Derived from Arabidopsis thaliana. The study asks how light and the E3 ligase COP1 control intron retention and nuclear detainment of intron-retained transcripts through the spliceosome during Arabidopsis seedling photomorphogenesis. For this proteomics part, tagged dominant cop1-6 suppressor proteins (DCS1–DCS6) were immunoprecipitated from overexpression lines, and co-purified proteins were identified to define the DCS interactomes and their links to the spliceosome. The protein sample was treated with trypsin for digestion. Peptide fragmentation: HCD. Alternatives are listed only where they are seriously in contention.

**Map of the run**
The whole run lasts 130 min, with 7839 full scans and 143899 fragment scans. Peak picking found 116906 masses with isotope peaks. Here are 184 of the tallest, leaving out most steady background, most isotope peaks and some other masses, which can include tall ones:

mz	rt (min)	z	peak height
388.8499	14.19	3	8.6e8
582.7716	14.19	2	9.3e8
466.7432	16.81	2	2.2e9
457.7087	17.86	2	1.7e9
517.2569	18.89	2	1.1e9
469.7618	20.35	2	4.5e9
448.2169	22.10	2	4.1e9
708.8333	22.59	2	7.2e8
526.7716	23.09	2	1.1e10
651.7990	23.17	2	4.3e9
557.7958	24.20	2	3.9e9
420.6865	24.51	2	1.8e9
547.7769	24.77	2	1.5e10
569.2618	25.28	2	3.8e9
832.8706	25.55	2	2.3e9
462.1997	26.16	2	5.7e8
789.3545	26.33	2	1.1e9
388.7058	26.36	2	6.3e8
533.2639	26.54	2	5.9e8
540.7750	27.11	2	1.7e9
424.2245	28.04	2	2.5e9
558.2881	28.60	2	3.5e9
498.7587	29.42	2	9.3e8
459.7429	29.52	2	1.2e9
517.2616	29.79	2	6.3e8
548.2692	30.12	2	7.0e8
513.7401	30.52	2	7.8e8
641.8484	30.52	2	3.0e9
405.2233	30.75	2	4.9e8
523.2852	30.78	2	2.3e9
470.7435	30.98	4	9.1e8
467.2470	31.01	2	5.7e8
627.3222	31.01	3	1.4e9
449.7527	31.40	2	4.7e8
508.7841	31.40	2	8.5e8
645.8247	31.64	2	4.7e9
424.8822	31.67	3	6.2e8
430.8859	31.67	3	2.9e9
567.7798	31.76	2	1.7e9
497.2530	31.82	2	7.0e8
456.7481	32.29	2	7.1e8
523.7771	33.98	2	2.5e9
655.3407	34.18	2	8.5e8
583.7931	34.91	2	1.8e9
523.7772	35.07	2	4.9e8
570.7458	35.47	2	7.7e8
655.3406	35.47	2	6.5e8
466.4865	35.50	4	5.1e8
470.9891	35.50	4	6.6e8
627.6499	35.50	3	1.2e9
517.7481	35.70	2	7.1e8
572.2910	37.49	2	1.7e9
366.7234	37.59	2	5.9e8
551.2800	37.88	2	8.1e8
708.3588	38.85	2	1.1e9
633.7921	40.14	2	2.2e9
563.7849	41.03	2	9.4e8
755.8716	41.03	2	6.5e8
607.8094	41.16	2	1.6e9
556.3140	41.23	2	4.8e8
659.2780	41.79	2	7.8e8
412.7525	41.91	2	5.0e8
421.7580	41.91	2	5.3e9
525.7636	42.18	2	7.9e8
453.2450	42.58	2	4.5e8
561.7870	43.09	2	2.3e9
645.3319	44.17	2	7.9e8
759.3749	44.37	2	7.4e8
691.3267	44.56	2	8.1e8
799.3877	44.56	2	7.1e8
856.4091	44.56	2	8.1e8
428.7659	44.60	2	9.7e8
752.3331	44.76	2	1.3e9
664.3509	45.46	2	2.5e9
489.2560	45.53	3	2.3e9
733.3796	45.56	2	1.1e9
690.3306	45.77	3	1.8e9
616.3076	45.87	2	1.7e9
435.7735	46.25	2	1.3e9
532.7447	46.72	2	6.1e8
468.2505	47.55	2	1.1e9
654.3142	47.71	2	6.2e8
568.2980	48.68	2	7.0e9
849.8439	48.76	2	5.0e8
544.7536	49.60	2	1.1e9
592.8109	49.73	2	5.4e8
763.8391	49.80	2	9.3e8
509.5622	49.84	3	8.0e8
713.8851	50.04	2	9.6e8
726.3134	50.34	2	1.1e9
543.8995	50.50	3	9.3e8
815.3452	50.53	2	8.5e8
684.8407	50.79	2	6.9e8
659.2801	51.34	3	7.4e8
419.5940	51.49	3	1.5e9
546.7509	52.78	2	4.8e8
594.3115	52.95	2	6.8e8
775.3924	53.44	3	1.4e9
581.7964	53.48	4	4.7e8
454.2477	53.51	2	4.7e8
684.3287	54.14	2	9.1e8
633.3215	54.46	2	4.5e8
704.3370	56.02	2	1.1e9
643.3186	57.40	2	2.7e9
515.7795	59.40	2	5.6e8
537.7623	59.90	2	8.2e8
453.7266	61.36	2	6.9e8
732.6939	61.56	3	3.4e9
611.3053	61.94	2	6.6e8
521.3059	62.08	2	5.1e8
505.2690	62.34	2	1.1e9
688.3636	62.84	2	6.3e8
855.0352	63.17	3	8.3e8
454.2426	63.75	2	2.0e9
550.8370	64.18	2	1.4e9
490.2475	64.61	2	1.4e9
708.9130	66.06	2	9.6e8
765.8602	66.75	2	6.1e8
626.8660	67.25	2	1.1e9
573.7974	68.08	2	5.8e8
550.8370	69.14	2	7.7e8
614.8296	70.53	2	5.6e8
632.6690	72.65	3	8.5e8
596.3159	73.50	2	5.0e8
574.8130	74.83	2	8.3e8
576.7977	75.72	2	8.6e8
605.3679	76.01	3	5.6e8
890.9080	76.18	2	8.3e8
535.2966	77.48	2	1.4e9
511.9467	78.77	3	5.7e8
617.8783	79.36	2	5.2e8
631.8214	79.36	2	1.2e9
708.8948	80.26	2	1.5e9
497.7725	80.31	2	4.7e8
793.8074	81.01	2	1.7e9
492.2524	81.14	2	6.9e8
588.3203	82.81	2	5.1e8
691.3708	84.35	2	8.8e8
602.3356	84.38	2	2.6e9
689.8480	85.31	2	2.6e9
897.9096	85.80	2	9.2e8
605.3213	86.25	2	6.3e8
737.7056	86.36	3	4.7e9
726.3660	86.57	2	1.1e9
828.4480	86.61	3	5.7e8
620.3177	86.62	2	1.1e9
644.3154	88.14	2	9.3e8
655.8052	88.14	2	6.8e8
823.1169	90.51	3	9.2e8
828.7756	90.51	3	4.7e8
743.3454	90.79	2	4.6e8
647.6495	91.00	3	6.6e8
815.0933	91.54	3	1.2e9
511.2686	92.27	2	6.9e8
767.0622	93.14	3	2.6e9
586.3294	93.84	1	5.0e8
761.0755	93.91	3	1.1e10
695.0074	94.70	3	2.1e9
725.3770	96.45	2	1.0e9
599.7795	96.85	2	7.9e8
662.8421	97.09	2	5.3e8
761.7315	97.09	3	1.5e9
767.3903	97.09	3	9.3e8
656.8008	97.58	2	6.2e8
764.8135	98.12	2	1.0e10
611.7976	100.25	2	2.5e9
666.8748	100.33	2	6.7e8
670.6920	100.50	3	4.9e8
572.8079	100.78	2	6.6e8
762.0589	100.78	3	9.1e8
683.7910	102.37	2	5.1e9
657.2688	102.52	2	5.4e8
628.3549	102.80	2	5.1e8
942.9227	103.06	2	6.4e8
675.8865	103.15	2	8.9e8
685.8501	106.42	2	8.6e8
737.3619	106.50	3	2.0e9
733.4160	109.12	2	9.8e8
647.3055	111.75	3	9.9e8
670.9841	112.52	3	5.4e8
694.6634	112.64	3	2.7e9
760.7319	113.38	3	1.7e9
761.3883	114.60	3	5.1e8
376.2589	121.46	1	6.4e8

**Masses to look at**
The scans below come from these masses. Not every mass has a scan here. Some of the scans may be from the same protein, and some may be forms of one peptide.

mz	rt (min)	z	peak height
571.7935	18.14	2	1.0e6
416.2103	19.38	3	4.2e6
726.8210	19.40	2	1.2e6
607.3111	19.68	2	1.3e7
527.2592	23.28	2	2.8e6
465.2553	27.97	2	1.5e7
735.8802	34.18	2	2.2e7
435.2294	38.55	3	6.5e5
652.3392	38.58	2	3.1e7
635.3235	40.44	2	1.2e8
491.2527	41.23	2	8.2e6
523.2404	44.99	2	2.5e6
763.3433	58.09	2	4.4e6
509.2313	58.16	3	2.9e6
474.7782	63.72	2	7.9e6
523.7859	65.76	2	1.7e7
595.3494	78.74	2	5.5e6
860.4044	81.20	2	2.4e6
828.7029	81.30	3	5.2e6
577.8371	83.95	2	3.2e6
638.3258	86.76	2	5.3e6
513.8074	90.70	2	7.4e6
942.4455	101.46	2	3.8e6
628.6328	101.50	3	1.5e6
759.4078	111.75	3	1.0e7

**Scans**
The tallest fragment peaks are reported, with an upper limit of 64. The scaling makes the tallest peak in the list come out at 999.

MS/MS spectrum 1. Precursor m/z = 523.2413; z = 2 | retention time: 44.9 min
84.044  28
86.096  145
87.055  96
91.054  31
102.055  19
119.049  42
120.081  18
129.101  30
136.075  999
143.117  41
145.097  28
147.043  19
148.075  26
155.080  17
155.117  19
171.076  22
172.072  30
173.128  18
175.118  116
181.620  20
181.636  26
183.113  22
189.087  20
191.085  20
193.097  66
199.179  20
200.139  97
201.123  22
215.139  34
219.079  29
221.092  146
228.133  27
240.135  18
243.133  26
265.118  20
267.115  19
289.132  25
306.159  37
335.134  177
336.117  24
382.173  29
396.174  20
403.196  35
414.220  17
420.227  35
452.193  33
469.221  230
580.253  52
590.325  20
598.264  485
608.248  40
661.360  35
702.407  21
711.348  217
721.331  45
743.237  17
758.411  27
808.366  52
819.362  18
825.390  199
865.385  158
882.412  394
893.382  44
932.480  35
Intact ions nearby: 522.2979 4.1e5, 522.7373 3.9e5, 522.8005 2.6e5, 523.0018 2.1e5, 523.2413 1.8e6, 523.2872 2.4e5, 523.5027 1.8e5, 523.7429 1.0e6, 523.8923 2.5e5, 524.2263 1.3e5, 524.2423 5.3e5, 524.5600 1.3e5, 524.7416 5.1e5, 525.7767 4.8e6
Annotation: 175.118 [y1 +R], 306.159 [y2 +M], 469.221 [y3 +Y], 598.264 [y4 +E], 711.348 [y5 +I], 825.390 [y6 +N], 882.412 [y7 +G], 221.092 [b2 +YG], 335.134 [b3 +N], 289.132 [y2-NH3], 452.193 [y3-NH3], 580.253 [y4-H2O], 808.366 [y6-NH3], 865.385 [y7-NH3], 193.097 [a2], 172.072 [internal GN], 200.139 [internal NI-CO], 215.139 [internal IE-CO], 228.133 [internal NI], 243.133 [internal IE], 84.044 [immonium E-H2O], 86.096 [immonium L/I], 87.055 [immonium N], 102.055 [immonium E], 136.075 [immonium Y]
Peptide call: YGNIEYMR
Reliability: 99%
Other candidates: none in contention
Protein: LL-diaminopimelate aminotransferase, chloroplastic (DAP, Q93ZN9)

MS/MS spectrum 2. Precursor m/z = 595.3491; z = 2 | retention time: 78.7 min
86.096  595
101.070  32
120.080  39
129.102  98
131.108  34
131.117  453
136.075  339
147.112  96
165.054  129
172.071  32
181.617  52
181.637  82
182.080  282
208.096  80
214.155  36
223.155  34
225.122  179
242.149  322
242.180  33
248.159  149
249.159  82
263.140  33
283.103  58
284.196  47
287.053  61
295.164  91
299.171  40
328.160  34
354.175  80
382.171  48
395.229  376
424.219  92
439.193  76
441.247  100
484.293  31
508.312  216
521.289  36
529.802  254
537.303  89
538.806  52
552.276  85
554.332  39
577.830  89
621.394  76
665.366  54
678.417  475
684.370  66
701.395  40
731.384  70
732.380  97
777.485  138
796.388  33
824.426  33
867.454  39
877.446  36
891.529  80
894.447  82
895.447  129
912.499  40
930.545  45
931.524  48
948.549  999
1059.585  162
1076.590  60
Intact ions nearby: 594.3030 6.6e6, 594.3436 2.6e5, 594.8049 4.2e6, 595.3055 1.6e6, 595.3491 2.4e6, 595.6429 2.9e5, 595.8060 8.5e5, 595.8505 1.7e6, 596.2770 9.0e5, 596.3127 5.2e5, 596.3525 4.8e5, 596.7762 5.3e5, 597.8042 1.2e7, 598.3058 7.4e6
Annotation: 147.112 [y1 +K], 248.159 [y2 +T], 395.229 [y3 +F], 508.312 [y4 +I], 621.394 [y5 +L], 678.417 [y6 +G], 777.485 [y7 +V], 891.529 [y8 +N], 948.549 [y9 +G], 538.806 [y10^2+ +Q], 242.149 [b2 +LQ], 299.171 [b3 +G], 129.102 [y1-H2O], 930.545 [y9-H2O], 931.524 [y9-NH3], 1059.585 [y10-NH3], 529.802 [y10-H2O^2+], 225.122 [b2-NH3], 552.276 [b6-NH3], 665.366 [b7-NH3], 214.155 [a2], 172.071 [internal GN], 284.196 [internal GLI], 328.160 [internal GNVG], 86.096 [immonium L/I], 101.070 [immonium Q], 120.080 [immonium F]
Peptide call: LQGNVGLIFTK
Reliability: 99%
Other candidates: none in contention
Protein: Large ribosomal subunit protein uL10y (RPP0B, Q42112) (or a close relative)

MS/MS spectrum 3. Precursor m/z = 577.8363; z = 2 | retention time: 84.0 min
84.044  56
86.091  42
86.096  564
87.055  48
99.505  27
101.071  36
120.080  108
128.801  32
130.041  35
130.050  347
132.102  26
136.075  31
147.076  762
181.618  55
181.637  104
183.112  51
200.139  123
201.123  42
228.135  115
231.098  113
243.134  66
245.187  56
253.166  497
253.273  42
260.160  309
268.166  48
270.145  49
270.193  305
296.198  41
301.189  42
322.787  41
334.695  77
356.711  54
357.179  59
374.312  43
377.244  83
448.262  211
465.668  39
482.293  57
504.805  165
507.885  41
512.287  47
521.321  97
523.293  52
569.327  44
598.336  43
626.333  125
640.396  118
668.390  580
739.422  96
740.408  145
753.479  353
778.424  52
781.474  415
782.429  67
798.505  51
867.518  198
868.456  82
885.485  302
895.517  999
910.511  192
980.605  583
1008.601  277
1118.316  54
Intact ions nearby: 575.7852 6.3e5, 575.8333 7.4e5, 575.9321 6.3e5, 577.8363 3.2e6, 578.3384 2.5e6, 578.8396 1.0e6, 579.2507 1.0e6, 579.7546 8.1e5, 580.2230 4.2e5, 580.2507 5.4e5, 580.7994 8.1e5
Annotation: 147.076 [y1 +Q], 260.160 [y2 +L], 885.485 [y8], 270.193 [b2 +IR], 521.321 [b5 +PPG], 668.390 [b6 +F], 334.695 [b6^2+], 781.474 [b7 +I], 895.517 [b8 +N], 448.262 [b8^2+], 1008.601 [b9 +L], 504.805 [b9^2+], 130.050 [y1-NH3], 243.134 [y2-NH3], 357.179 [y3-NH3], 868.456 [y8-NH3], 253.166 [b2-NH3], 640.396 [a6], 753.479 [a7], 867.518 [a8], 980.605 [a9], 569.327 [prec-NH3^2+], 200.139 [internal IN-CO], 228.135 [internal IN], 512.287 [internal PPGFI], 626.333 [internal PPGFIN], 84.044 [immonium Q-NH3], 86.096 [immonium L/I], 87.055 [immonium N], 101.071 [immonium Q], 120.080 [immonium F]
Peptide call: IRPPGFINLQ
Reliability: 99%
Other candidates: none in contention
Protein: NAD(P)H-quinone oxidoreductase subunit H, chloroplastic (ndhH, P56753)

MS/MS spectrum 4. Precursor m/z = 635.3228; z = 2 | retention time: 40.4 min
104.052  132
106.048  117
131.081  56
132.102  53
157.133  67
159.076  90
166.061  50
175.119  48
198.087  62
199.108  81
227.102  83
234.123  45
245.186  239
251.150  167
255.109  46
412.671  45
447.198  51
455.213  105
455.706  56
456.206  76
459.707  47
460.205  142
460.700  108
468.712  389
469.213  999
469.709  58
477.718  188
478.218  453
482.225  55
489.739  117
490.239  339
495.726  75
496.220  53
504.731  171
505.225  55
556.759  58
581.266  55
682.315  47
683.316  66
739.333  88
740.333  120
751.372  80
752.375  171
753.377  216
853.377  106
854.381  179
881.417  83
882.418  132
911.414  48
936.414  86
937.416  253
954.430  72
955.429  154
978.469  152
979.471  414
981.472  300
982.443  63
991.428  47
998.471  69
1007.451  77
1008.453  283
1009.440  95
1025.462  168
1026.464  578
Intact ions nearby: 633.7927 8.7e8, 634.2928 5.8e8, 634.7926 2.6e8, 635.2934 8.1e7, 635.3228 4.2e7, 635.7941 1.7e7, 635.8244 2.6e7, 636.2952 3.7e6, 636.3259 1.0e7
Annotation: 132.102 [y1 +L], 245.186 [y2 +I], 251.150 [b2 +IH], 581.266 [b5 +SEN], 682.315 [b6 +T], 739.333 [b7 +G], 853.377 [b8 +N], 954.430 [b9 +T], 477.718 [b9^2+], 1025.462 [b10 +A], 936.414 [b9-H2O], 468.712 [b9-H2O^2+], 1007.451 [b10-H2O]
Peptide call: IHSENTGNTAIL
Reliability: 99%
Other candidates: none in contention
Protein: Large ribosomal subunit protein uL10y (RPP0B, Q42112)

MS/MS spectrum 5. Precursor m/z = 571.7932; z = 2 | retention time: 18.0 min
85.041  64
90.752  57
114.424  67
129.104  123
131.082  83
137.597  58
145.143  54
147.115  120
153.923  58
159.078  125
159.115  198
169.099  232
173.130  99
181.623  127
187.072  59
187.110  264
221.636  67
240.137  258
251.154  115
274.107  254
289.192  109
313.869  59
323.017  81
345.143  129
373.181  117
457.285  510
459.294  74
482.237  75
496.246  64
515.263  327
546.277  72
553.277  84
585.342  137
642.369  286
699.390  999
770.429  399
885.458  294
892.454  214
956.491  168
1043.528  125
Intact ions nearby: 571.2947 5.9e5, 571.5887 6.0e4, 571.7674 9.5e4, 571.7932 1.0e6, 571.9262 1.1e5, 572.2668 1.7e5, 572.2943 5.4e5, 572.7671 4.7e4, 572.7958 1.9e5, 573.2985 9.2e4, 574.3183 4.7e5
Annotation: 147.115 [y1 +K], 289.192 [y3 +AA], 457.285 [y5 +PA], 585.342 [y7 +GA], 642.369 [y8 +G], 699.390 [y9 +G], 770.429 [y10 +A], 885.458 [y11 +D], 956.491 [y12 +A], 1043.528 [y13 +S], 187.110 [b2 +VS], 373.181 [b4 +AD], 129.104 [y1-H2O], 169.099 [b2-H2O], 240.137 [b3-H2O], 159.115 [a2], 131.082 [internal SA-CO], 159.078 [internal SA], 187.072 [internal AD], 274.107 [internal SAD]
Peptide call: VSADAGGGAPAAAK
Reliability: 99%
Other candidates: none in contention
Protein: Large ribosomal subunit protein uL10y (RPP0B, Q42112)

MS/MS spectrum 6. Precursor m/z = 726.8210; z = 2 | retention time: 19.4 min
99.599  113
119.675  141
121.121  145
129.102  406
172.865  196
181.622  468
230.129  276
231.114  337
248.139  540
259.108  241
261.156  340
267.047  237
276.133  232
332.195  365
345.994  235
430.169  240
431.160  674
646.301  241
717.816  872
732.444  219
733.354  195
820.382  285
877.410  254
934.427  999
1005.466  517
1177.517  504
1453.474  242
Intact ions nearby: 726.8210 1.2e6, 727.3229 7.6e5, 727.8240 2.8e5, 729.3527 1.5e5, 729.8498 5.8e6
Annotation: 261.156 [y2 +NK], 332.195 [y3 +A], 733.354 [y7], 820.382 [y8 +S], 877.410 [y9 +G], 934.427 [y10 +G], 1005.466 [y11 +A], 1177.517 [y13 +GD], 276.133 [b2 +QF], 129.102 [y1-H2O], 259.108 [b2-NH3], 430.169 [b4-H2O], 431.160 [b4-NH3], 248.139 [a2], 717.816 [prec-H2O^2+]
Peptide call: QFGDAGGSSNEAANK
Reliability: 99%
Other candidates: none in contention
Protein: RPM1-interacting protein 4 (RIN4, Q8GYN5)

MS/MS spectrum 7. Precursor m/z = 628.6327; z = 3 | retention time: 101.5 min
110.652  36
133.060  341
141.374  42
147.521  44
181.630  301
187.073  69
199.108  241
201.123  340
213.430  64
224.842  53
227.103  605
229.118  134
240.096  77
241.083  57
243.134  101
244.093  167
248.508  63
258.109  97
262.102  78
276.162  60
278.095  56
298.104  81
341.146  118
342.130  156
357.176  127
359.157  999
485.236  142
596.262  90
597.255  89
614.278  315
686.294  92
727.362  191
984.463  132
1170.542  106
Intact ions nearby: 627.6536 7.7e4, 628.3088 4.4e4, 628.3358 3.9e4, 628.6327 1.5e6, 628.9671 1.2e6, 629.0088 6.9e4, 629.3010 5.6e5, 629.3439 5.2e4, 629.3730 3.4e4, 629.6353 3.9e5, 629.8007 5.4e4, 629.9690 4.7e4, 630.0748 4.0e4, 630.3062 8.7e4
Annotation: 133.060 [y1 +N], 262.102 [y2 +E], 359.157 [y3 +P], 229.118 [b2 +DL], 357.176 [b3 +Q], 485.236 [b4 +Q], 614.278 [b5 +E], 727.362 [b6 +I], 984.463 [b8 +QE], 244.093 [y2-H2O], 341.146 [y3-H2O], 342.130 [y3-NH3], 596.262 [b5-H2O], 597.255 [b5-NH3], 201.123 [a2], 187.073 [internal EG], 199.108 [internal PE-CO], 227.103 [internal PE], 240.096 [internal QE-H2O], 243.134 [internal EI], 258.109 [internal QE]
Peptide call: DLQQEIQEGEIEIPEN
Reliability: 99%
Other candidates: none in contention
Protein: Large ribosomal subunit protein uL11y (RPL12B, Q9LFH5)

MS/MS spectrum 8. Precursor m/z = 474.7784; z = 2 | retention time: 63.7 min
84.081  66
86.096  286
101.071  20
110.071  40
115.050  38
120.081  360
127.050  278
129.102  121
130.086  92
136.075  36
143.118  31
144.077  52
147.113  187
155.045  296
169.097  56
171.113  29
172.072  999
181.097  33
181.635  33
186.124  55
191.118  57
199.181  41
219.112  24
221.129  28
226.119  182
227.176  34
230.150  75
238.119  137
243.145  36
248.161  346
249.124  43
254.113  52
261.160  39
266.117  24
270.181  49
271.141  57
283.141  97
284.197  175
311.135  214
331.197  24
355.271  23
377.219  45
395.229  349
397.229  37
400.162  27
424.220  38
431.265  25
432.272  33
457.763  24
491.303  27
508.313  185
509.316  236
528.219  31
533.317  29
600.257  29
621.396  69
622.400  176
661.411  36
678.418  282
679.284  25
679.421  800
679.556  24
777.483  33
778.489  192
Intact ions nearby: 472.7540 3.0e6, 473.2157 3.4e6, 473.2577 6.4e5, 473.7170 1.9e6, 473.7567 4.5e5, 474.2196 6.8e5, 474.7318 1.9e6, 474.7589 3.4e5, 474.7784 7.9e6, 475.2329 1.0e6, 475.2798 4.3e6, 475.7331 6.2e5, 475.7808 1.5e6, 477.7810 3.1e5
Compared with scan 2, the neutral mass is about 241.14 Da lighter. The peaks in common include scan 2's y1, y2, y3, y4, y5, y6 and y7.
Annotation: 147.113 [y1 +K], 248.161 [y2 +T], 395.229 [y3 +F], 508.313 [y4 +I], 621.396 [y5 +L], 678.418 [y6 +G], 777.483 [y7 +V], 172.072 [b2 +GN], 271.141 [b3 +V], 129.102 [y1-H2O], 130.086 [y1-NH3], 230.150 [y2-H2O], 377.219 [y3-H2O], 331.197 [y6-NH3^2+], 155.045 [b2-NH3], 254.113 [b3-NH3], 311.135 [b4-NH3], 424.220 [b5-NH3], 144.077 [a2], 243.145 [a3], 143.118 [internal GL-CO], 171.113 [internal GL], 199.181 [internal LI-CO], 221.129 [internal FT-CO], 227.176 [internal LI], 249.124 [internal FT], 261.160 [internal IF], 270.181 [internal VGL], 284.197 [internal GLI], 431.265 [internal GLIF], 84.081 [immonium K-NH3], 86.096 [immonium L/I], 120.081 [immonium F]
Peptide call: GNVGLIFTK
Reliability: 99%
Other candidates: none in contention
Protein: Large ribosomal subunit protein uL10y (RPP0B, Q42112) (or a close relative)

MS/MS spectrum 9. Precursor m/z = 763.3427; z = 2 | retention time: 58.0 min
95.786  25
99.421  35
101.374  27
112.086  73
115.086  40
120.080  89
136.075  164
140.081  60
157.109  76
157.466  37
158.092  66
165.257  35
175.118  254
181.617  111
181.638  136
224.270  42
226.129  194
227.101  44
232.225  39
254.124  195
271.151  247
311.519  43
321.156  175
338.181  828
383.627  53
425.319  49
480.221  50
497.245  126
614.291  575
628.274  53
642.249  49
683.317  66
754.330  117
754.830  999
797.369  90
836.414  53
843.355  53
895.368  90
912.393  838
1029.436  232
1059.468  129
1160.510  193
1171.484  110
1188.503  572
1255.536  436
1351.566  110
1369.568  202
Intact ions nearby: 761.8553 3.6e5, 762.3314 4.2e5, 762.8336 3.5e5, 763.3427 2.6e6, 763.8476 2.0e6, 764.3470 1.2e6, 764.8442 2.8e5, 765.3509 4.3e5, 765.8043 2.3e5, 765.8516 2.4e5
Annotation: 175.118 [y1 +R], 338.181 [y2 +Y], 614.291 [y4 +FE], 843.355 [y6 +ND], 1029.436 [y7 +W], 1255.536 [y9 +PE], 628.274 [y9^2+], 1369.568 [y10 +N], 271.151 [b2 +RN], 497.245 [b4 +PE], 683.317 [b5 +W], 797.369 [b6 +N], 912.393 [b7 +D], 1059.468 [b8 +F], 1188.503 [b9 +E], 1351.566 [b10 +Y], 157.109 [y1-H2O], 158.092 [y1-NH3], 321.156 [y2-NH3], 254.124 [b2-NH3], 480.221 [b4-NH3], 895.368 [b7-NH3], 1171.484 [b9-NH3], 1160.510 [a9], 754.330 [prec-H2O^2+], 754.830 [prec-NH3^2+], 227.101 [internal PE], 642.249 [internal PEWND], 112.086 [immonium R-NH3], 120.080 [immonium F], 136.075 [immonium Y]
Peptide call: RNPEWNDFEYR
Reliability: 99%
Other candidates: none in contention
Protein: NAD(P)H-quinone oxidoreductase subunit H, chloroplastic (ndhH, P56753)

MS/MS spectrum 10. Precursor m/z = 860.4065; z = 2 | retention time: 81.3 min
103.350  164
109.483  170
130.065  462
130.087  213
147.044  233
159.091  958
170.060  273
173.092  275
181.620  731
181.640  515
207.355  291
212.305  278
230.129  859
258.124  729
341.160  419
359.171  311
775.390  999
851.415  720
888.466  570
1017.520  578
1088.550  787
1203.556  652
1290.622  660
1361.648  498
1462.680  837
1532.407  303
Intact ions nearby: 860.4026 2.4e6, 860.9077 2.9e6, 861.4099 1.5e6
Annotation: 775.390 [y6], 888.466 [y7 +I], 1017.520 [y8 +E], 1088.550 [y9 +A], 1203.556 [y10 +D], 1290.622 [y11 +S], 1361.648 [y12 +A], 1462.680 [y13 +T], 258.124 [b2 +WA], 359.171 [b3 +T], 130.087 [y1-NH3], 341.160 [b3-H2O], 230.129 [a2], 851.415 [prec-H2O^2+], 173.092 [internal AT], 159.091 [immonium W]
Peptide call: WATASDAEIEQELEK
Reliability: 99%
Other candidates: none in contention
Protein: Glutamate--tRNA ligase, chloroplastic/mitochondrial (OVA3, Q9FEA2)

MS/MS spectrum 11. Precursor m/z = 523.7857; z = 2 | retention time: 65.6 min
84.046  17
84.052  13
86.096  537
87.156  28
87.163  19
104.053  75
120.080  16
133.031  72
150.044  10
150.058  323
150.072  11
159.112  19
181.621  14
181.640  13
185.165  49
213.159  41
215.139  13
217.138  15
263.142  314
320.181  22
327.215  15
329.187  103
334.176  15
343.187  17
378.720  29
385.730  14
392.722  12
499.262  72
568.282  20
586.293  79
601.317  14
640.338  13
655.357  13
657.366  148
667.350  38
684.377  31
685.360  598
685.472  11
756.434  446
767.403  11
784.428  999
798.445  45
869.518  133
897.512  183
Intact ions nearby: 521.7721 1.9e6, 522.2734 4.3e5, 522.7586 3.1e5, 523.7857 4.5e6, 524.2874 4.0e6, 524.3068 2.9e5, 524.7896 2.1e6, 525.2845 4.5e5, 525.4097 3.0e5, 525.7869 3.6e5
Annotation: 150.058 [y1 +M], 263.142 [y2 +L], 327.215 [b3 +GLR], 499.262 [b5 +GD], 586.293 [b6 +S], 685.360 [b7 +V], 343.187 [b7^2+], 784.428 [b8 +V], 392.722 [b8^2+], 897.512 [b9 +L], 568.282 [b6-H2O], 667.350 [b7-H2O], 334.176 [b7-H2O^2+], 767.403 [b8-NH3], 657.366 [a7], 756.434 [a8], 869.518 [a9], 185.165 [internal VL-CO], 213.159 [internal VL], 86.096 [immonium L/I], 104.053 [immonium M]
Peptide call: GLRGDSVVLM
Reliability: 99%
Other candidates: none in contention
Protein: Large ribosomal subunit protein uL10y (RPP0B, Q42112) (or a close relative)

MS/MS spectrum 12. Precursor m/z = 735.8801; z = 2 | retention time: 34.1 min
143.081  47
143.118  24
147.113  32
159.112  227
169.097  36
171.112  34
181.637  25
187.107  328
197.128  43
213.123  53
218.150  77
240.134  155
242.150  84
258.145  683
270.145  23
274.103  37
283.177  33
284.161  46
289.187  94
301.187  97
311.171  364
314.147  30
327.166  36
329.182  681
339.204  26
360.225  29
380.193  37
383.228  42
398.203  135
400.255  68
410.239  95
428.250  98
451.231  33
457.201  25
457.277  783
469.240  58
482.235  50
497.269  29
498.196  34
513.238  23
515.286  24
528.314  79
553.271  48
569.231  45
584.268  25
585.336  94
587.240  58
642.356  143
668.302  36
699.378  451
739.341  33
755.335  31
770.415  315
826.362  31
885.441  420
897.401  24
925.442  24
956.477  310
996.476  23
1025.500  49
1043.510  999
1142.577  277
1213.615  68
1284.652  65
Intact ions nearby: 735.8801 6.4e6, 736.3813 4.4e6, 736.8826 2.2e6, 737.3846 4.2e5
Relative to scan 5, the neutral mass is about 328.17 Da heavier. Shared peaks include scan 5's y5, y7, y8, y9, y10, y11, y12 and y13. Moved by the same mass: that scan's b2 to 515.286 (b6 here).
Annotation: 147.113 [y1 +K], 218.150 [y2 +A], 289.187 [y3 +A], 360.225 [y4 +A], 457.277 [y5 +P], 528.314 [y6 +A], 585.336 [y7 +G], 642.356 [y8 +G], 699.378 [y9 +G], 770.415 [y10 +A], 885.441 [y11 +D], 956.477 [y12 +A], 1043.510 [y13 +S], 1142.577 [y14 +V], 1213.615 [y15 +A], 1284.652 [y16 +A], 187.107 [b2 +SV], 258.145 [b3 +A], 329.182 [b4 +A], 428.250 [b5 +V], 515.286 [b6 +S], 1025.500 [y13-H2O], 169.097 [b2-H2O], 240.134 [b3-H2O], 311.171 [b4-H2O], 410.239 [b5-H2O], 497.269 [b6-H2O], 925.442 [b12-H2O], 996.476 [b13-H2O], 159.112 [a2], 301.187 [a4], 400.255 [a5], 143.081 [internal AA], 143.118 [internal VA-CO], 171.112 [internal VA], 242.150 [internal VAA], 274.103 [internal SAD]
Peptide call: SVAAVSADAGGGAPAAAK
Reliability: 99%
Other candidates: none in contention
Protein: Large ribosomal subunit protein uL10y (RPP0B, Q42112)

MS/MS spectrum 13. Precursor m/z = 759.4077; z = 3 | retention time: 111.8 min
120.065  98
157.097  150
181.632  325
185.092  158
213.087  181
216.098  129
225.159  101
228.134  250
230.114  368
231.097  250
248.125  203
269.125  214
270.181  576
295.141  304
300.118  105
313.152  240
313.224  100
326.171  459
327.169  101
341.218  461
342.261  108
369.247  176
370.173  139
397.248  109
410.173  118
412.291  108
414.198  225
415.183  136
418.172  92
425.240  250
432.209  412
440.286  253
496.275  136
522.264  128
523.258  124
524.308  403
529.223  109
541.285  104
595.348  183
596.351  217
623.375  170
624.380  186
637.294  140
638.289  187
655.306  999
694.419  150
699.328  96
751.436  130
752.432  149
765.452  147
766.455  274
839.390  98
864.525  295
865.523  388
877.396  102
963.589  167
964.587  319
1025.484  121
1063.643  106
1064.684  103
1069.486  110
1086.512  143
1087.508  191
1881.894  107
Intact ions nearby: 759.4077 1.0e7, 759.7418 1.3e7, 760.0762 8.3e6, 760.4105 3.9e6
Annotation: 120.065 [y1 +T], 248.125 [y2 +Q], 432.209 [y4 +PS], 1086.512 [y11], 157.097 [b2 +VG], 270.181 [b3 +L], 369.247 [b4 +V], 440.286 [b5 +A], 765.452 [b8 +PID], 864.525 [b9 +V], 963.589 [b10 +V], 230.114 [y2-H2O], 231.097 [y2-NH3], 414.198 [y4-H2O], 415.183 [y4-NH3], 529.223 [y5-H2O], 699.328 [y7-H2O], 1069.486 [y11-NH3], 412.291 [a5], 269.125 [internal PGN], 295.141 [internal PSQ-H2O], 300.118 [internal DPS], 313.152 [internal PSQ], 326.171 [internal PID], 341.218 [internal GLVA], 370.173 [internal PGNT], 425.240 [internal PIDV], 524.308 [internal PIDVV], 623.375 [internal PIDVVV], 1087.508 [y11 13C]
Peptide call: VGLVAPIDVVVQPGNTGLDPSQT
Reliability: 99%
Other candidates: none in contention
Protein: Large ribosomal subunit protein uL10y (RPP0B, Q42112) (or a close relative)

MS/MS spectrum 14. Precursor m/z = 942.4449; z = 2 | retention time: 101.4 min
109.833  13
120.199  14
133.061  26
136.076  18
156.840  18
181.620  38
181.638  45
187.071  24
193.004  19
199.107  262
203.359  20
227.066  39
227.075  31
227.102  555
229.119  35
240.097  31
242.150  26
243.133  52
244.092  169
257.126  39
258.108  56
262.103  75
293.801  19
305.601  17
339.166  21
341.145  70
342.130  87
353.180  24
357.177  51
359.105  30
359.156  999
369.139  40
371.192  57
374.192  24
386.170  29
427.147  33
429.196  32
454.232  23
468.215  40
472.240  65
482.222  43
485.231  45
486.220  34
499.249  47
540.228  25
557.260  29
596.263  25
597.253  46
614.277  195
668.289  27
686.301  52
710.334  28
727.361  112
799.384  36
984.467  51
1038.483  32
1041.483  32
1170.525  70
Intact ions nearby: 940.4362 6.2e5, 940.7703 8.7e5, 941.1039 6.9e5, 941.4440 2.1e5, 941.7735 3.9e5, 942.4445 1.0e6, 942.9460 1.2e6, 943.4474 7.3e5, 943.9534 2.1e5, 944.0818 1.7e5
The same neutral mass as scan 7, in a different charge state and at about the same time. The peaks in common include that scan's b3, b4, b5, b6, b8, y1, y2 and y3.
Annotation: 133.061 [y1 +N], 262.103 [y2 +E], 359.156 [y3 +P], 472.240 [y4 +I], 229.119 [b2 +DL], 357.177 [b3 +Q], 485.231 [b4 +Q], 614.277 [b5 +E], 727.361 [b6 +I], 984.467 [b8 +QE], 1041.483 [b9 +G], 1170.525 [b10 +E], 244.092 [y2-H2O], 341.145 [y3-H2O], 342.130 [y3-NH3], 454.232 [y4-H2O], 339.166 [b3-H2O], 596.263 [b5-H2O], 597.253 [b5-NH3], 710.334 [b6-NH3], 187.071 [internal EG], 199.107 [internal PE-CO], 227.102 [internal PE], 240.097 [internal QE-H2O], 242.150 [internal LQ], 243.133 [internal EI], 257.126 [internal QQ], 258.108 [internal QE], 353.180 [internal QEI-H2O], 371.192 [internal QEI], 386.170 [internal QQE], 429.196 [internal EGEI], 499.249 [internal LQQE]
Peptide call: DLQQEIQEGEIEIPEN
Reliability: 99%
Other candidates: none in contention
Protein: Large ribosomal subunit protein uL11y (RPL12B, Q9LFH5)

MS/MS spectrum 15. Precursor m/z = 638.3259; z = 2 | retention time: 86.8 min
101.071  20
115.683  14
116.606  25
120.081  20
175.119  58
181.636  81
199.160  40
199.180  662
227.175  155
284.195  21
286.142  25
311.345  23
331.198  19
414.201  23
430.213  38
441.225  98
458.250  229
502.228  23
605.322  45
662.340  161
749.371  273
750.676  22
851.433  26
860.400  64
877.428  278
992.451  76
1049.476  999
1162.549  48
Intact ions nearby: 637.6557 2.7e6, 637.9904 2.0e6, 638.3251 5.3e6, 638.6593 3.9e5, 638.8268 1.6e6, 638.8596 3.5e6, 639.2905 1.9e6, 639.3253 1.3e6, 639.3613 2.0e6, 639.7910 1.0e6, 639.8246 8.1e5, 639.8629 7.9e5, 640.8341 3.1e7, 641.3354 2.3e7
Annotation: 175.119 [y1 +R], 458.250 [y3 +PW], 605.322 [y4 +F], 662.340 [y5 +G], 749.371 [y6 +S], 877.428 [y7 +Q], 992.451 [y8 +D], 1049.476 [y9 +G], 1162.549 [y10 +I], 227.175 [b2 +LI], 284.195 [b3 +G], 441.225 [y3-NH3], 860.400 [y7-NH3], 430.213 [y7-H2O^2+], 199.180 [a2], 286.142 [internal IGD], 101.071 [immonium Q], 120.081 [immonium F]
Peptide call: LIGDQSGFPWR
Reliability: 99%
Other candidates: none in contention
Protein: NAD(P)H-quinone oxidoreductase subunit H, chloroplastic (ndhH, P56753)

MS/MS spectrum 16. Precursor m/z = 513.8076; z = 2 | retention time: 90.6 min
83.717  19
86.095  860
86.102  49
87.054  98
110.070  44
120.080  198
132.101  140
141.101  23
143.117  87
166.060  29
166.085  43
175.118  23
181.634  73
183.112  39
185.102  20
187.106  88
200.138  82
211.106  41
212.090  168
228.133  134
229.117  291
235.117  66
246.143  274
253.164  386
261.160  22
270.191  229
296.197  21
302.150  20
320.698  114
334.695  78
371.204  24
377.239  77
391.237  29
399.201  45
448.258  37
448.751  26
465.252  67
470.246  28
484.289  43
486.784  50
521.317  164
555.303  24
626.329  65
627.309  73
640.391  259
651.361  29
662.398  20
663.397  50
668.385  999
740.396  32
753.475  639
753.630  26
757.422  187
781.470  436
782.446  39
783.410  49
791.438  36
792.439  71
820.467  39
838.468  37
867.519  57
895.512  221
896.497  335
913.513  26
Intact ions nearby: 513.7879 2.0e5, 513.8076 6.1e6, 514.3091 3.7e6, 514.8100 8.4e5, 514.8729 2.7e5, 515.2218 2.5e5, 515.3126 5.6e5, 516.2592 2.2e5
Compared with scan 3, the neutral mass is about 128.06 Da lighter. The peaks in common include that scan's b2, b5, b6, b6^2+, b7, b8 and b8^2+. Shifted by that mass: that scan's y2 to 132.101 (y1 here), y8 to 757.422 (y7 here).
Annotation: 132.101 [y1 +L], 246.143 [y2 +N], 757.422 [y7], 913.513 [y8 +R], 270.191 [b2 +IR], 521.317 [b5 +PPG], 261.160 [b5^2+], 668.385 [b6 +F], 334.695 [b6^2+], 781.470 [b7 +I], 391.237 [b7^2+], 895.512 [b8 +N], 448.258 [b8^2+], 228.133 [y2-H2O], 229.117 [y2-NH3], 740.396 [y7-NH3], 896.497 [y8-NH3], 448.751 [y8-NH3^2+], 253.164 [b2-NH3], 651.361 [b6-NH3], 640.391 [a6], 753.475 [a7], 867.519 [a8], 302.150 [internal PGF], 399.201 [internal PPGF], 626.329 [internal PPGFIN], 86.095 [immonium L/I], 87.054 [immonium N], 120.080 [immonium F]
Peptide call: IRPPGFINL
Reliability: 99%
Other candidates: none in contention
Protein: NAD(P)H-quinone oxidoreductase subunit H, chloroplastic (ndhH, P56753)

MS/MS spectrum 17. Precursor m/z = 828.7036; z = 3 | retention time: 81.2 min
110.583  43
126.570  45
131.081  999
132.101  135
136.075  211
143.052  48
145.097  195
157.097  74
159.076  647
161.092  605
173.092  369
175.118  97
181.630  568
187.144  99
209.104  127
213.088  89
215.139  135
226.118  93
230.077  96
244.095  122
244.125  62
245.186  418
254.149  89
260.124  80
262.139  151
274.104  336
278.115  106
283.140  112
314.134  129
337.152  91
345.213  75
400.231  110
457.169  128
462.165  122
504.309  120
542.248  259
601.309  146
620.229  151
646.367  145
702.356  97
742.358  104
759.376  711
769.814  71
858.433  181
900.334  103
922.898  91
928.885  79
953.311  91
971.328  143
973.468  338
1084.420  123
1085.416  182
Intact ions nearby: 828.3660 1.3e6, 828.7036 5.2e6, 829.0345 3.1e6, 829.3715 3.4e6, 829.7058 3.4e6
Annotation: 175.118 [y1 +R], 400.231 [y3 +PQ], 601.309 [y5 +SN], 702.356 [y6 +T], 759.376 [y7 +G], 858.433 [y8 +V], 973.468 [y9 +D], 274.104 [b3 +SGE], 971.328 [b8], 1084.420 [b9 +L], 742.358 [y7-NH3], 953.311 [b8-H2O], 314.134 [internal PDT], 542.248 [internal PDTID], 136.075 [immonium Y], 1085.416 [b9 13C]
Peptide call: SGEEEEM(ox)YLPDTIDVGTSNPQR picked at isotope +1
Reliability: 90%
Other candidates: none in contention
Protein: Ras-related protein RABG3e (RABG3E, Q9XI98)

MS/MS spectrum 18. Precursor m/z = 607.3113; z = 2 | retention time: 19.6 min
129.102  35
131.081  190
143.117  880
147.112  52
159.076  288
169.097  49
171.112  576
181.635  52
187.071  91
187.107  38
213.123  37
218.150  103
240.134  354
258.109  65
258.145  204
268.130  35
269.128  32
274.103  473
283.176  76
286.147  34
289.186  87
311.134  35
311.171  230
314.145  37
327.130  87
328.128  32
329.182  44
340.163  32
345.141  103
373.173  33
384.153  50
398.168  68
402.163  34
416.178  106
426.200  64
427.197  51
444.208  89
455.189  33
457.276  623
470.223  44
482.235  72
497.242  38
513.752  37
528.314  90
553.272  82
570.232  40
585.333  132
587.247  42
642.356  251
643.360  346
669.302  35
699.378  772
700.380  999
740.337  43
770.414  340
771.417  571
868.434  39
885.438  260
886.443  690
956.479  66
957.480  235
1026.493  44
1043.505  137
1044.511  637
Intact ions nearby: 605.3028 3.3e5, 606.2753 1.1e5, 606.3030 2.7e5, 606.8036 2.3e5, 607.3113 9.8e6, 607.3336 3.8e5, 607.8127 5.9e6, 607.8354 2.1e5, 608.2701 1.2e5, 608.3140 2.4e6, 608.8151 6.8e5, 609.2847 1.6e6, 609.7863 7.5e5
Relative to scan 5, the neutral mass is about 71.04 Da heavier. Recurring here: that scan's y5, y7, y8, y9, y10, y11, y12 and y13. Shifted by that mass: scan 5's b2 to 258.145 (b3 here), b4 to 444.208 (b5 here).
Annotation: 147.112 [y1 +K], 218.150 [y2 +A], 289.186 [y3 +A], 457.276 [y5 +PA], 528.314 [y6 +A], 585.333 [y7 +G], 642.356 [y8 +G], 699.378 [y9 +G], 770.414 [y10 +A], 885.438 [y11 +D], 956.479 [y12 +A], 1043.505 [y13 +S], 171.112 [b2 +AV], 258.145 [b3 +S], 329.182 [b4 +A], 444.208 [b5 +D], 129.102 [y1-H2O], 1026.493 [y13-NH3], 240.134 [b3-H2O], 311.171 [b4-H2O], 426.200 [b5-H2O], 143.117 [a2], 131.081 [internal SA-CO], 159.076 [internal SA], 169.097 [internal AP], 187.071 [internal AD], 187.107 [internal VS], 258.109 [internal ADA], 274.103 [internal SAD], 345.141 [internal SADA], 373.173 [internal VSAD]
Peptide call: AVSADAGGGAPAAAK
Reliability: 99%
Other candidates: none in contention
Protein: Large ribosomal subunit protein uL10y (RPP0B, Q42112)

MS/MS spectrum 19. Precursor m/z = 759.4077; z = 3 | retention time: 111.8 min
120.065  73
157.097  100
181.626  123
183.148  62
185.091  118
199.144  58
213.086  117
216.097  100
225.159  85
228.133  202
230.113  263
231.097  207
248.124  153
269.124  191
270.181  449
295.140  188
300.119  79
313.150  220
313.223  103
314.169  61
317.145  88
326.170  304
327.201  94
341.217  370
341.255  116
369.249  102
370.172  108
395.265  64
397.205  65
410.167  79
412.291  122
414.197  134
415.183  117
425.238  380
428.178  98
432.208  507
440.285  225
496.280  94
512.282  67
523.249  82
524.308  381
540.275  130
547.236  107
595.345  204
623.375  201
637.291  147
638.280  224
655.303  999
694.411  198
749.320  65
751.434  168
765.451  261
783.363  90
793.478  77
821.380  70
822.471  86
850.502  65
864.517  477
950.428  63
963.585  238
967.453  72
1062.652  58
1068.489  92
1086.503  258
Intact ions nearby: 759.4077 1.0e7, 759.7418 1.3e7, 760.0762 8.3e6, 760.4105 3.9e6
Same precursor as scan 13 and at about the same time. The peaks in common include that scan's b5, b8, b9, b10, y1, y2, y4 and y11.
Annotation: 120.065 [y1 +T], 248.124 [y2 +Q], 432.208 [y4 +PS], 547.236 [y5 +D], 1086.503 [y11], 157.097 [b2 +VG], 270.181 [b3 +L], 369.249 [b4 +V], 440.285 [b5 +A], 765.451 [b8 +PID], 864.517 [b9 +V], 963.585 [b10 +V], 1062.652 [b11 +V], 230.113 [y2-H2O], 231.097 [y2-NH3], 317.145 [y3-H2O], 414.197 [y4-H2O], 415.183 [y4-NH3], 1068.489 [y11-H2O], 341.255 [a4], 412.291 [a5], 269.124 [internal PGN], 295.140 [internal PSQ-H2O], 300.119 [internal DPS], 313.150 [internal PSQ], 314.169 [internal DVV], 326.170 [internal PID], 327.201 [internal VVQ], 341.217 [internal GLVA], 370.172 [internal PGNT], 397.205 [internal APID], 425.238 [internal PIDV], 428.178 [internal DPSQ], 524.308 [internal PIDVV], 540.275 [internal PGNTGL], 623.375 [internal PIDVVV]
Peptide call: VGLVAPIDVVVQPGNTGLDPSQT
Reliability: 99%
Other candidates: none in contention
Protein: Large ribosomal subunit protein uL10y (RPP0B, Q42112) (or a close relative)

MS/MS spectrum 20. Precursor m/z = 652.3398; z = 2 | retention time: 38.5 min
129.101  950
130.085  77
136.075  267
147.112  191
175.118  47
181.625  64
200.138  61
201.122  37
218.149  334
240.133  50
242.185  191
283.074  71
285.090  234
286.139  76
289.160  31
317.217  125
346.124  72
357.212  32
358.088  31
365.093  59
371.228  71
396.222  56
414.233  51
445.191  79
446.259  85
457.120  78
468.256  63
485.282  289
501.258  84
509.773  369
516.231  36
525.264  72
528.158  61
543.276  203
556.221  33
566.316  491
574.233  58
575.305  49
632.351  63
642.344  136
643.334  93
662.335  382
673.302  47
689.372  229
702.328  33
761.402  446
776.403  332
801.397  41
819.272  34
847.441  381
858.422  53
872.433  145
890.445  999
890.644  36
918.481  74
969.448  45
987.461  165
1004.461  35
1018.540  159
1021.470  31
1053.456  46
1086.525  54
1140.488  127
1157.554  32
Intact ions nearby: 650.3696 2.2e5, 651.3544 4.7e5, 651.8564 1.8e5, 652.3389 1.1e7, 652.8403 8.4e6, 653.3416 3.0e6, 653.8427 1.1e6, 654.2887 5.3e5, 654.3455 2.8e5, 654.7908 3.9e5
Annotation: 147.112 [y1 +K], 218.149 [y2 +A], 317.217 [y3 +V], 446.259 [y4 +E], 575.305 [y5 +E], 662.335 [y6 +S], 761.402 [y7 +V], 890.445 [y8 +E], 1018.540 [y9 +K], 509.773 [y9^2+], 566.316 [y10^2+ +L], 286.139 [b3 +GDL], 414.233 [b4 +K], 543.276 [b5 +E], 642.344 [b6 +V], 858.422 [b8 +SE], 987.461 [b9 +E], 1086.525 [b10 +V], 129.101 [y1-H2O], 130.085 [y1-NH3], 200.138 [y2-H2O], 201.122 [y2-NH3], 872.433 [y8-H2O], 501.258 [y9-NH3^2+], 396.222 [b4-H2O], 525.264 [b5-H2O], 969.448 [b9-H2O], 643.334 [prec-H2O^2+], 242.185 [internal LK], 346.124 [internal SEE], 357.212 [internal DLK], 371.228 [internal LKE], 445.191 [internal EVSE]
Peptide call: GDLKEVSEEVAK
Reliability: 99%
Other candidates: none in contention
Protein: Large ribosomal subunit protein uL10y (RPP0B, Q42112) (or a close relative)

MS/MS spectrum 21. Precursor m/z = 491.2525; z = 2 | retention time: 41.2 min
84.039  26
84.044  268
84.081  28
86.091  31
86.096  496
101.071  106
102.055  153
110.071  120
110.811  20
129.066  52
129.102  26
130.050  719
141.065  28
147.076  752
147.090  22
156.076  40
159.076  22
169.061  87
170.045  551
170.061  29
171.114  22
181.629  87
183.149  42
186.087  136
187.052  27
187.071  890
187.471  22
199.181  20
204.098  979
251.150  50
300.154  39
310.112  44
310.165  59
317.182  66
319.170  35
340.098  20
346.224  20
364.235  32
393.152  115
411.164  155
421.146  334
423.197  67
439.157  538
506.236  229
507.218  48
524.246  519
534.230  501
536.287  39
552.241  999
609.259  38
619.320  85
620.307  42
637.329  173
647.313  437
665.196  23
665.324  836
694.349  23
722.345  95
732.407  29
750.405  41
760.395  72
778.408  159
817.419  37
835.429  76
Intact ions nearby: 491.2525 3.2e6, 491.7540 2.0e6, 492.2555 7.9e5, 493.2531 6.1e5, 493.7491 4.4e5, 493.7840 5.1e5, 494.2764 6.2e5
Annotation: 147.076 [y1 +Q], 204.098 [y2 +G], 317.182 [y3 +I], 187.071 [b2 +EG], 439.157 [b4 +DH], 552.241 [b5 +I], 665.324 [b6 +I], 778.408 [b7 +I], 835.429 [b8 +G], 129.066 [y1-H2O], 130.050 [y1-NH3], 186.087 [y2-H2O], 300.154 [y3-NH3], 169.061 [b2-H2O], 421.146 [b4-H2O], 534.230 [b5-H2O], 647.313 [b6-H2O], 760.395 [b7-H2O], 817.419 [b8-H2O], 102.055 [a1], 159.076 [a2], 411.164 [a4], 524.246 [a5], 637.329 [a6], 171.114 [internal IG], 251.150 [internal HI], 310.112 [internal GDH], 364.235 [internal HII], 423.197 [internal GDHI], 84.044 [immonium E-H2O], 86.096 [immonium L/I], 101.071 [immonium Q], 110.071 [immonium H]
Peptide call: EGDHIIIGQ
Reliability: 95%
Other candidates: none in contention
Protein: Small ribosomal subunit protein uS17z (RPS11A, P16181)

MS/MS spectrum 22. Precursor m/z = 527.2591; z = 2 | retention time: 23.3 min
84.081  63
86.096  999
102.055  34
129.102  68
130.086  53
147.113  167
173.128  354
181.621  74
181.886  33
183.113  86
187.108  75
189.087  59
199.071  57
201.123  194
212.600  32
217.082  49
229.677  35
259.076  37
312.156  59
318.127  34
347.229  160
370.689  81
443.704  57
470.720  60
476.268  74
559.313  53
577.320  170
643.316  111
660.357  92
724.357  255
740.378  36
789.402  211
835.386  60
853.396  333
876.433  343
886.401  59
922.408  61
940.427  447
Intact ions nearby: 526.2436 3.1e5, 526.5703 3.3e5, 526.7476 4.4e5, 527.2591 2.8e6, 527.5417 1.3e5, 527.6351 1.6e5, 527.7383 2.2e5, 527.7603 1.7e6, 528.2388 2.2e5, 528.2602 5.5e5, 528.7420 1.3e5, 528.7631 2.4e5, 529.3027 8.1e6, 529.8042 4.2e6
Annotation: 147.113 [y1 +K], 347.229 [y3 +SI], 476.268 [y4 +E], 577.320 [y5 +T], 724.357 [y6 +M(ox)], 853.396 [y7 +E], 940.427 [y8 +S], 470.720 [y8^2+], 201.123 [b2 +LS], 129.102 [y1-H2O], 130.086 [y1-NH3], 559.313 [y5-H2O], 660.357 [y6-CH4SO], 789.402 [y7-CH4SO], 835.386 [y7-H2O], 876.433 [y8-CH4SO], 183.113 [b2-H2O], 312.156 [b3-H2O], 173.128 [a2], 189.087 [internal SE-CO], 199.071 [internal SE-H2O], 217.082 [internal SE], 318.127 [internal TES], 84.081 [immonium K-NH3], 86.096 [immonium L/I], 102.055 [immonium E]
Peptide call: LSEM(ox)TESIK
Reliability: 65%
Other candidates: ISEM(ox)TESIK (prob. 30%)
Leucine and isoleucine cannot be told apart here.
Protein: NAD(P)H-quinone oxidoreductase subunit H, chloroplastic (ndhH, P56753)

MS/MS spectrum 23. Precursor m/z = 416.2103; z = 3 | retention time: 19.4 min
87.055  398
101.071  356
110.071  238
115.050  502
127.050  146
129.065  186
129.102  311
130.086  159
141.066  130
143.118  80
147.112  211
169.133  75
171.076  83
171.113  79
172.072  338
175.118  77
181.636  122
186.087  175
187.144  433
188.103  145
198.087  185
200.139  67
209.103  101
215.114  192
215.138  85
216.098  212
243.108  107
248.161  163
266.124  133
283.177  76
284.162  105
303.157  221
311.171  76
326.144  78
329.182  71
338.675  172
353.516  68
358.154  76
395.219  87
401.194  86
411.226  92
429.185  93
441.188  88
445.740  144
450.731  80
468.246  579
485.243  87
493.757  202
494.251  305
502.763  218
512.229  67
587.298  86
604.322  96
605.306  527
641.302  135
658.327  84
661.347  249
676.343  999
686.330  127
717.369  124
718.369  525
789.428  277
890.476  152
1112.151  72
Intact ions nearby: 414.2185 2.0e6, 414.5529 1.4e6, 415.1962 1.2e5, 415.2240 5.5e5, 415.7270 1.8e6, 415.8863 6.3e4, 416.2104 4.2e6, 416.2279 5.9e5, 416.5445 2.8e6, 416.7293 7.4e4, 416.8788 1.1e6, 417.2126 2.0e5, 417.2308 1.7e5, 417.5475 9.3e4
Annotation: 147.112 [y1 +K], 248.161 [y2 +T], 411.226 [y3 +Y], 468.246 [y4 +G], 605.306 [y5 +H], 303.157 [y5^2+], 676.343 [y6 +A], 338.675 [y6^2+], 789.428 [y7 +I], 395.219 [y7^2+], 890.476 [y8 +T], 445.740 [y8^2+], 502.763 [y9^2+ +N], 115.050 [b2 +GG], 172.072 [b3 +G], 243.108 [b4 +A], 129.102 [y1-H2O], 130.086 [y1-NH3], 587.298 [y5-H2O], 658.327 [y6-H2O], 493.757 [y9-H2O^2+], 494.251 [y9-NH3^2+], 87.055 [a2], 215.114 [a4], 101.071 [internal GA-CO], 129.065 [internal GA], 186.087 [internal AN], 187.144 [internal TI-CO], 188.103 [internal NT-CO], 198.087 [internal NT-H2O], 209.103 [internal AH], 215.138 [internal TI], 216.098 [internal NT], 266.124 [internal AHG], 311.171 [internal NTI-H2O], 329.182 [internal NTI], 358.154 [internal HGY], 110.071 [immonium H]
Peptide call: GGGANTIAHGYTK
Reliability: 99%
Other candidates: none in contention
Protein: Aquaporin PIP1-2 (PIP1-2, Q06611)

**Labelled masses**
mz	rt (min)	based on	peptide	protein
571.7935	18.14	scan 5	VSADAGGGAPAAAK	RPP0B
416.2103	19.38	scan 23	GGGANTIAHGYTK	PIP1-2
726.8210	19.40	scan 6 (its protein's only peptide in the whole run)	QFGDAGGSSNEAANK	RIN4 (rests on one peptide)
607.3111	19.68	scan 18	AVSADAGGGAPAAAK	RPP0B
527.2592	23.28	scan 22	LSEM(ox)TESIK (I or L uncertain)	ndhH
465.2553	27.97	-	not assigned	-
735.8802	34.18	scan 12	SVAAVSADAGGGAPAAAK	RPP0B
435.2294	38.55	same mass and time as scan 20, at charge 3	GDLKEVSEEVAK	RPP0B (or a close relative)
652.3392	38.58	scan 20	GDLKEVSEEVAK	RPP0B (or a close relative)
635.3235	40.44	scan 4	IHSENTGNTAIL	RPP0B
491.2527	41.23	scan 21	EGDHIIIGQ	RPS11A
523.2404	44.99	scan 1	YGNIEYMR	DAP
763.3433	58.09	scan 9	RNPEWNDFEYR	ndhH
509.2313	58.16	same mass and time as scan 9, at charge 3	RNPEWNDFEYR	ndhH
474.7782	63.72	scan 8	GNVGLIFTK	RPP0B (or a close relative)
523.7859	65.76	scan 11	GLRGDSVVLM	RPP0B (or a close relative)
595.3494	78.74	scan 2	LQGNVGLIFTK	RPP0B (or a close relative)
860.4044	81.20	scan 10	WATASDAEIEQELEK	OVA3
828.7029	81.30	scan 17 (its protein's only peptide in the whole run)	SGEEEEM(ox)YLPDTIDVGTSNPQR picked at isotope +1	RABG3E (rests on one peptide)
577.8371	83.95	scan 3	IRPPGFINLQ	ndhH
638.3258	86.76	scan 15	LIGDQSGFPWR	ndhH
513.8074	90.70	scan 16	IRPPGFINL	ndhH
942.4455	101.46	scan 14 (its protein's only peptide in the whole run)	DLQQEIQEGEIEIPEN	RPL12B (rests on one peptide)
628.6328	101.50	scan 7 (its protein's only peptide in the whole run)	DLQQEIQEGEIEIPEN	RPL12B (rests on one peptide)
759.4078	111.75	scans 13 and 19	VGLVAPIDVVVQPGNTGLDPSQT	RPP0B (or a close relative)

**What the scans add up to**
- Scans 2, 4, 5, 8, 11, 12, 13, 18, 19 and 20: 9 peptides of Large ribosomal subunit protein uL10y (RPP0B, Q42112). These scans cover residues 46-55, 67-78, 84-106, 115-137 and 281-298 of its 320 residues. 5 of the peptides could also come from a close relative.
- Scans 3, 9, 15, 16 and 22: 5 peptides of NAD(P)H-quinone oxidoreductase subunit H, chloroplastic (ndhH, P56753). These scans cover residues 265-273, 299-309, 341-351 and 354-363 of its 393 residues.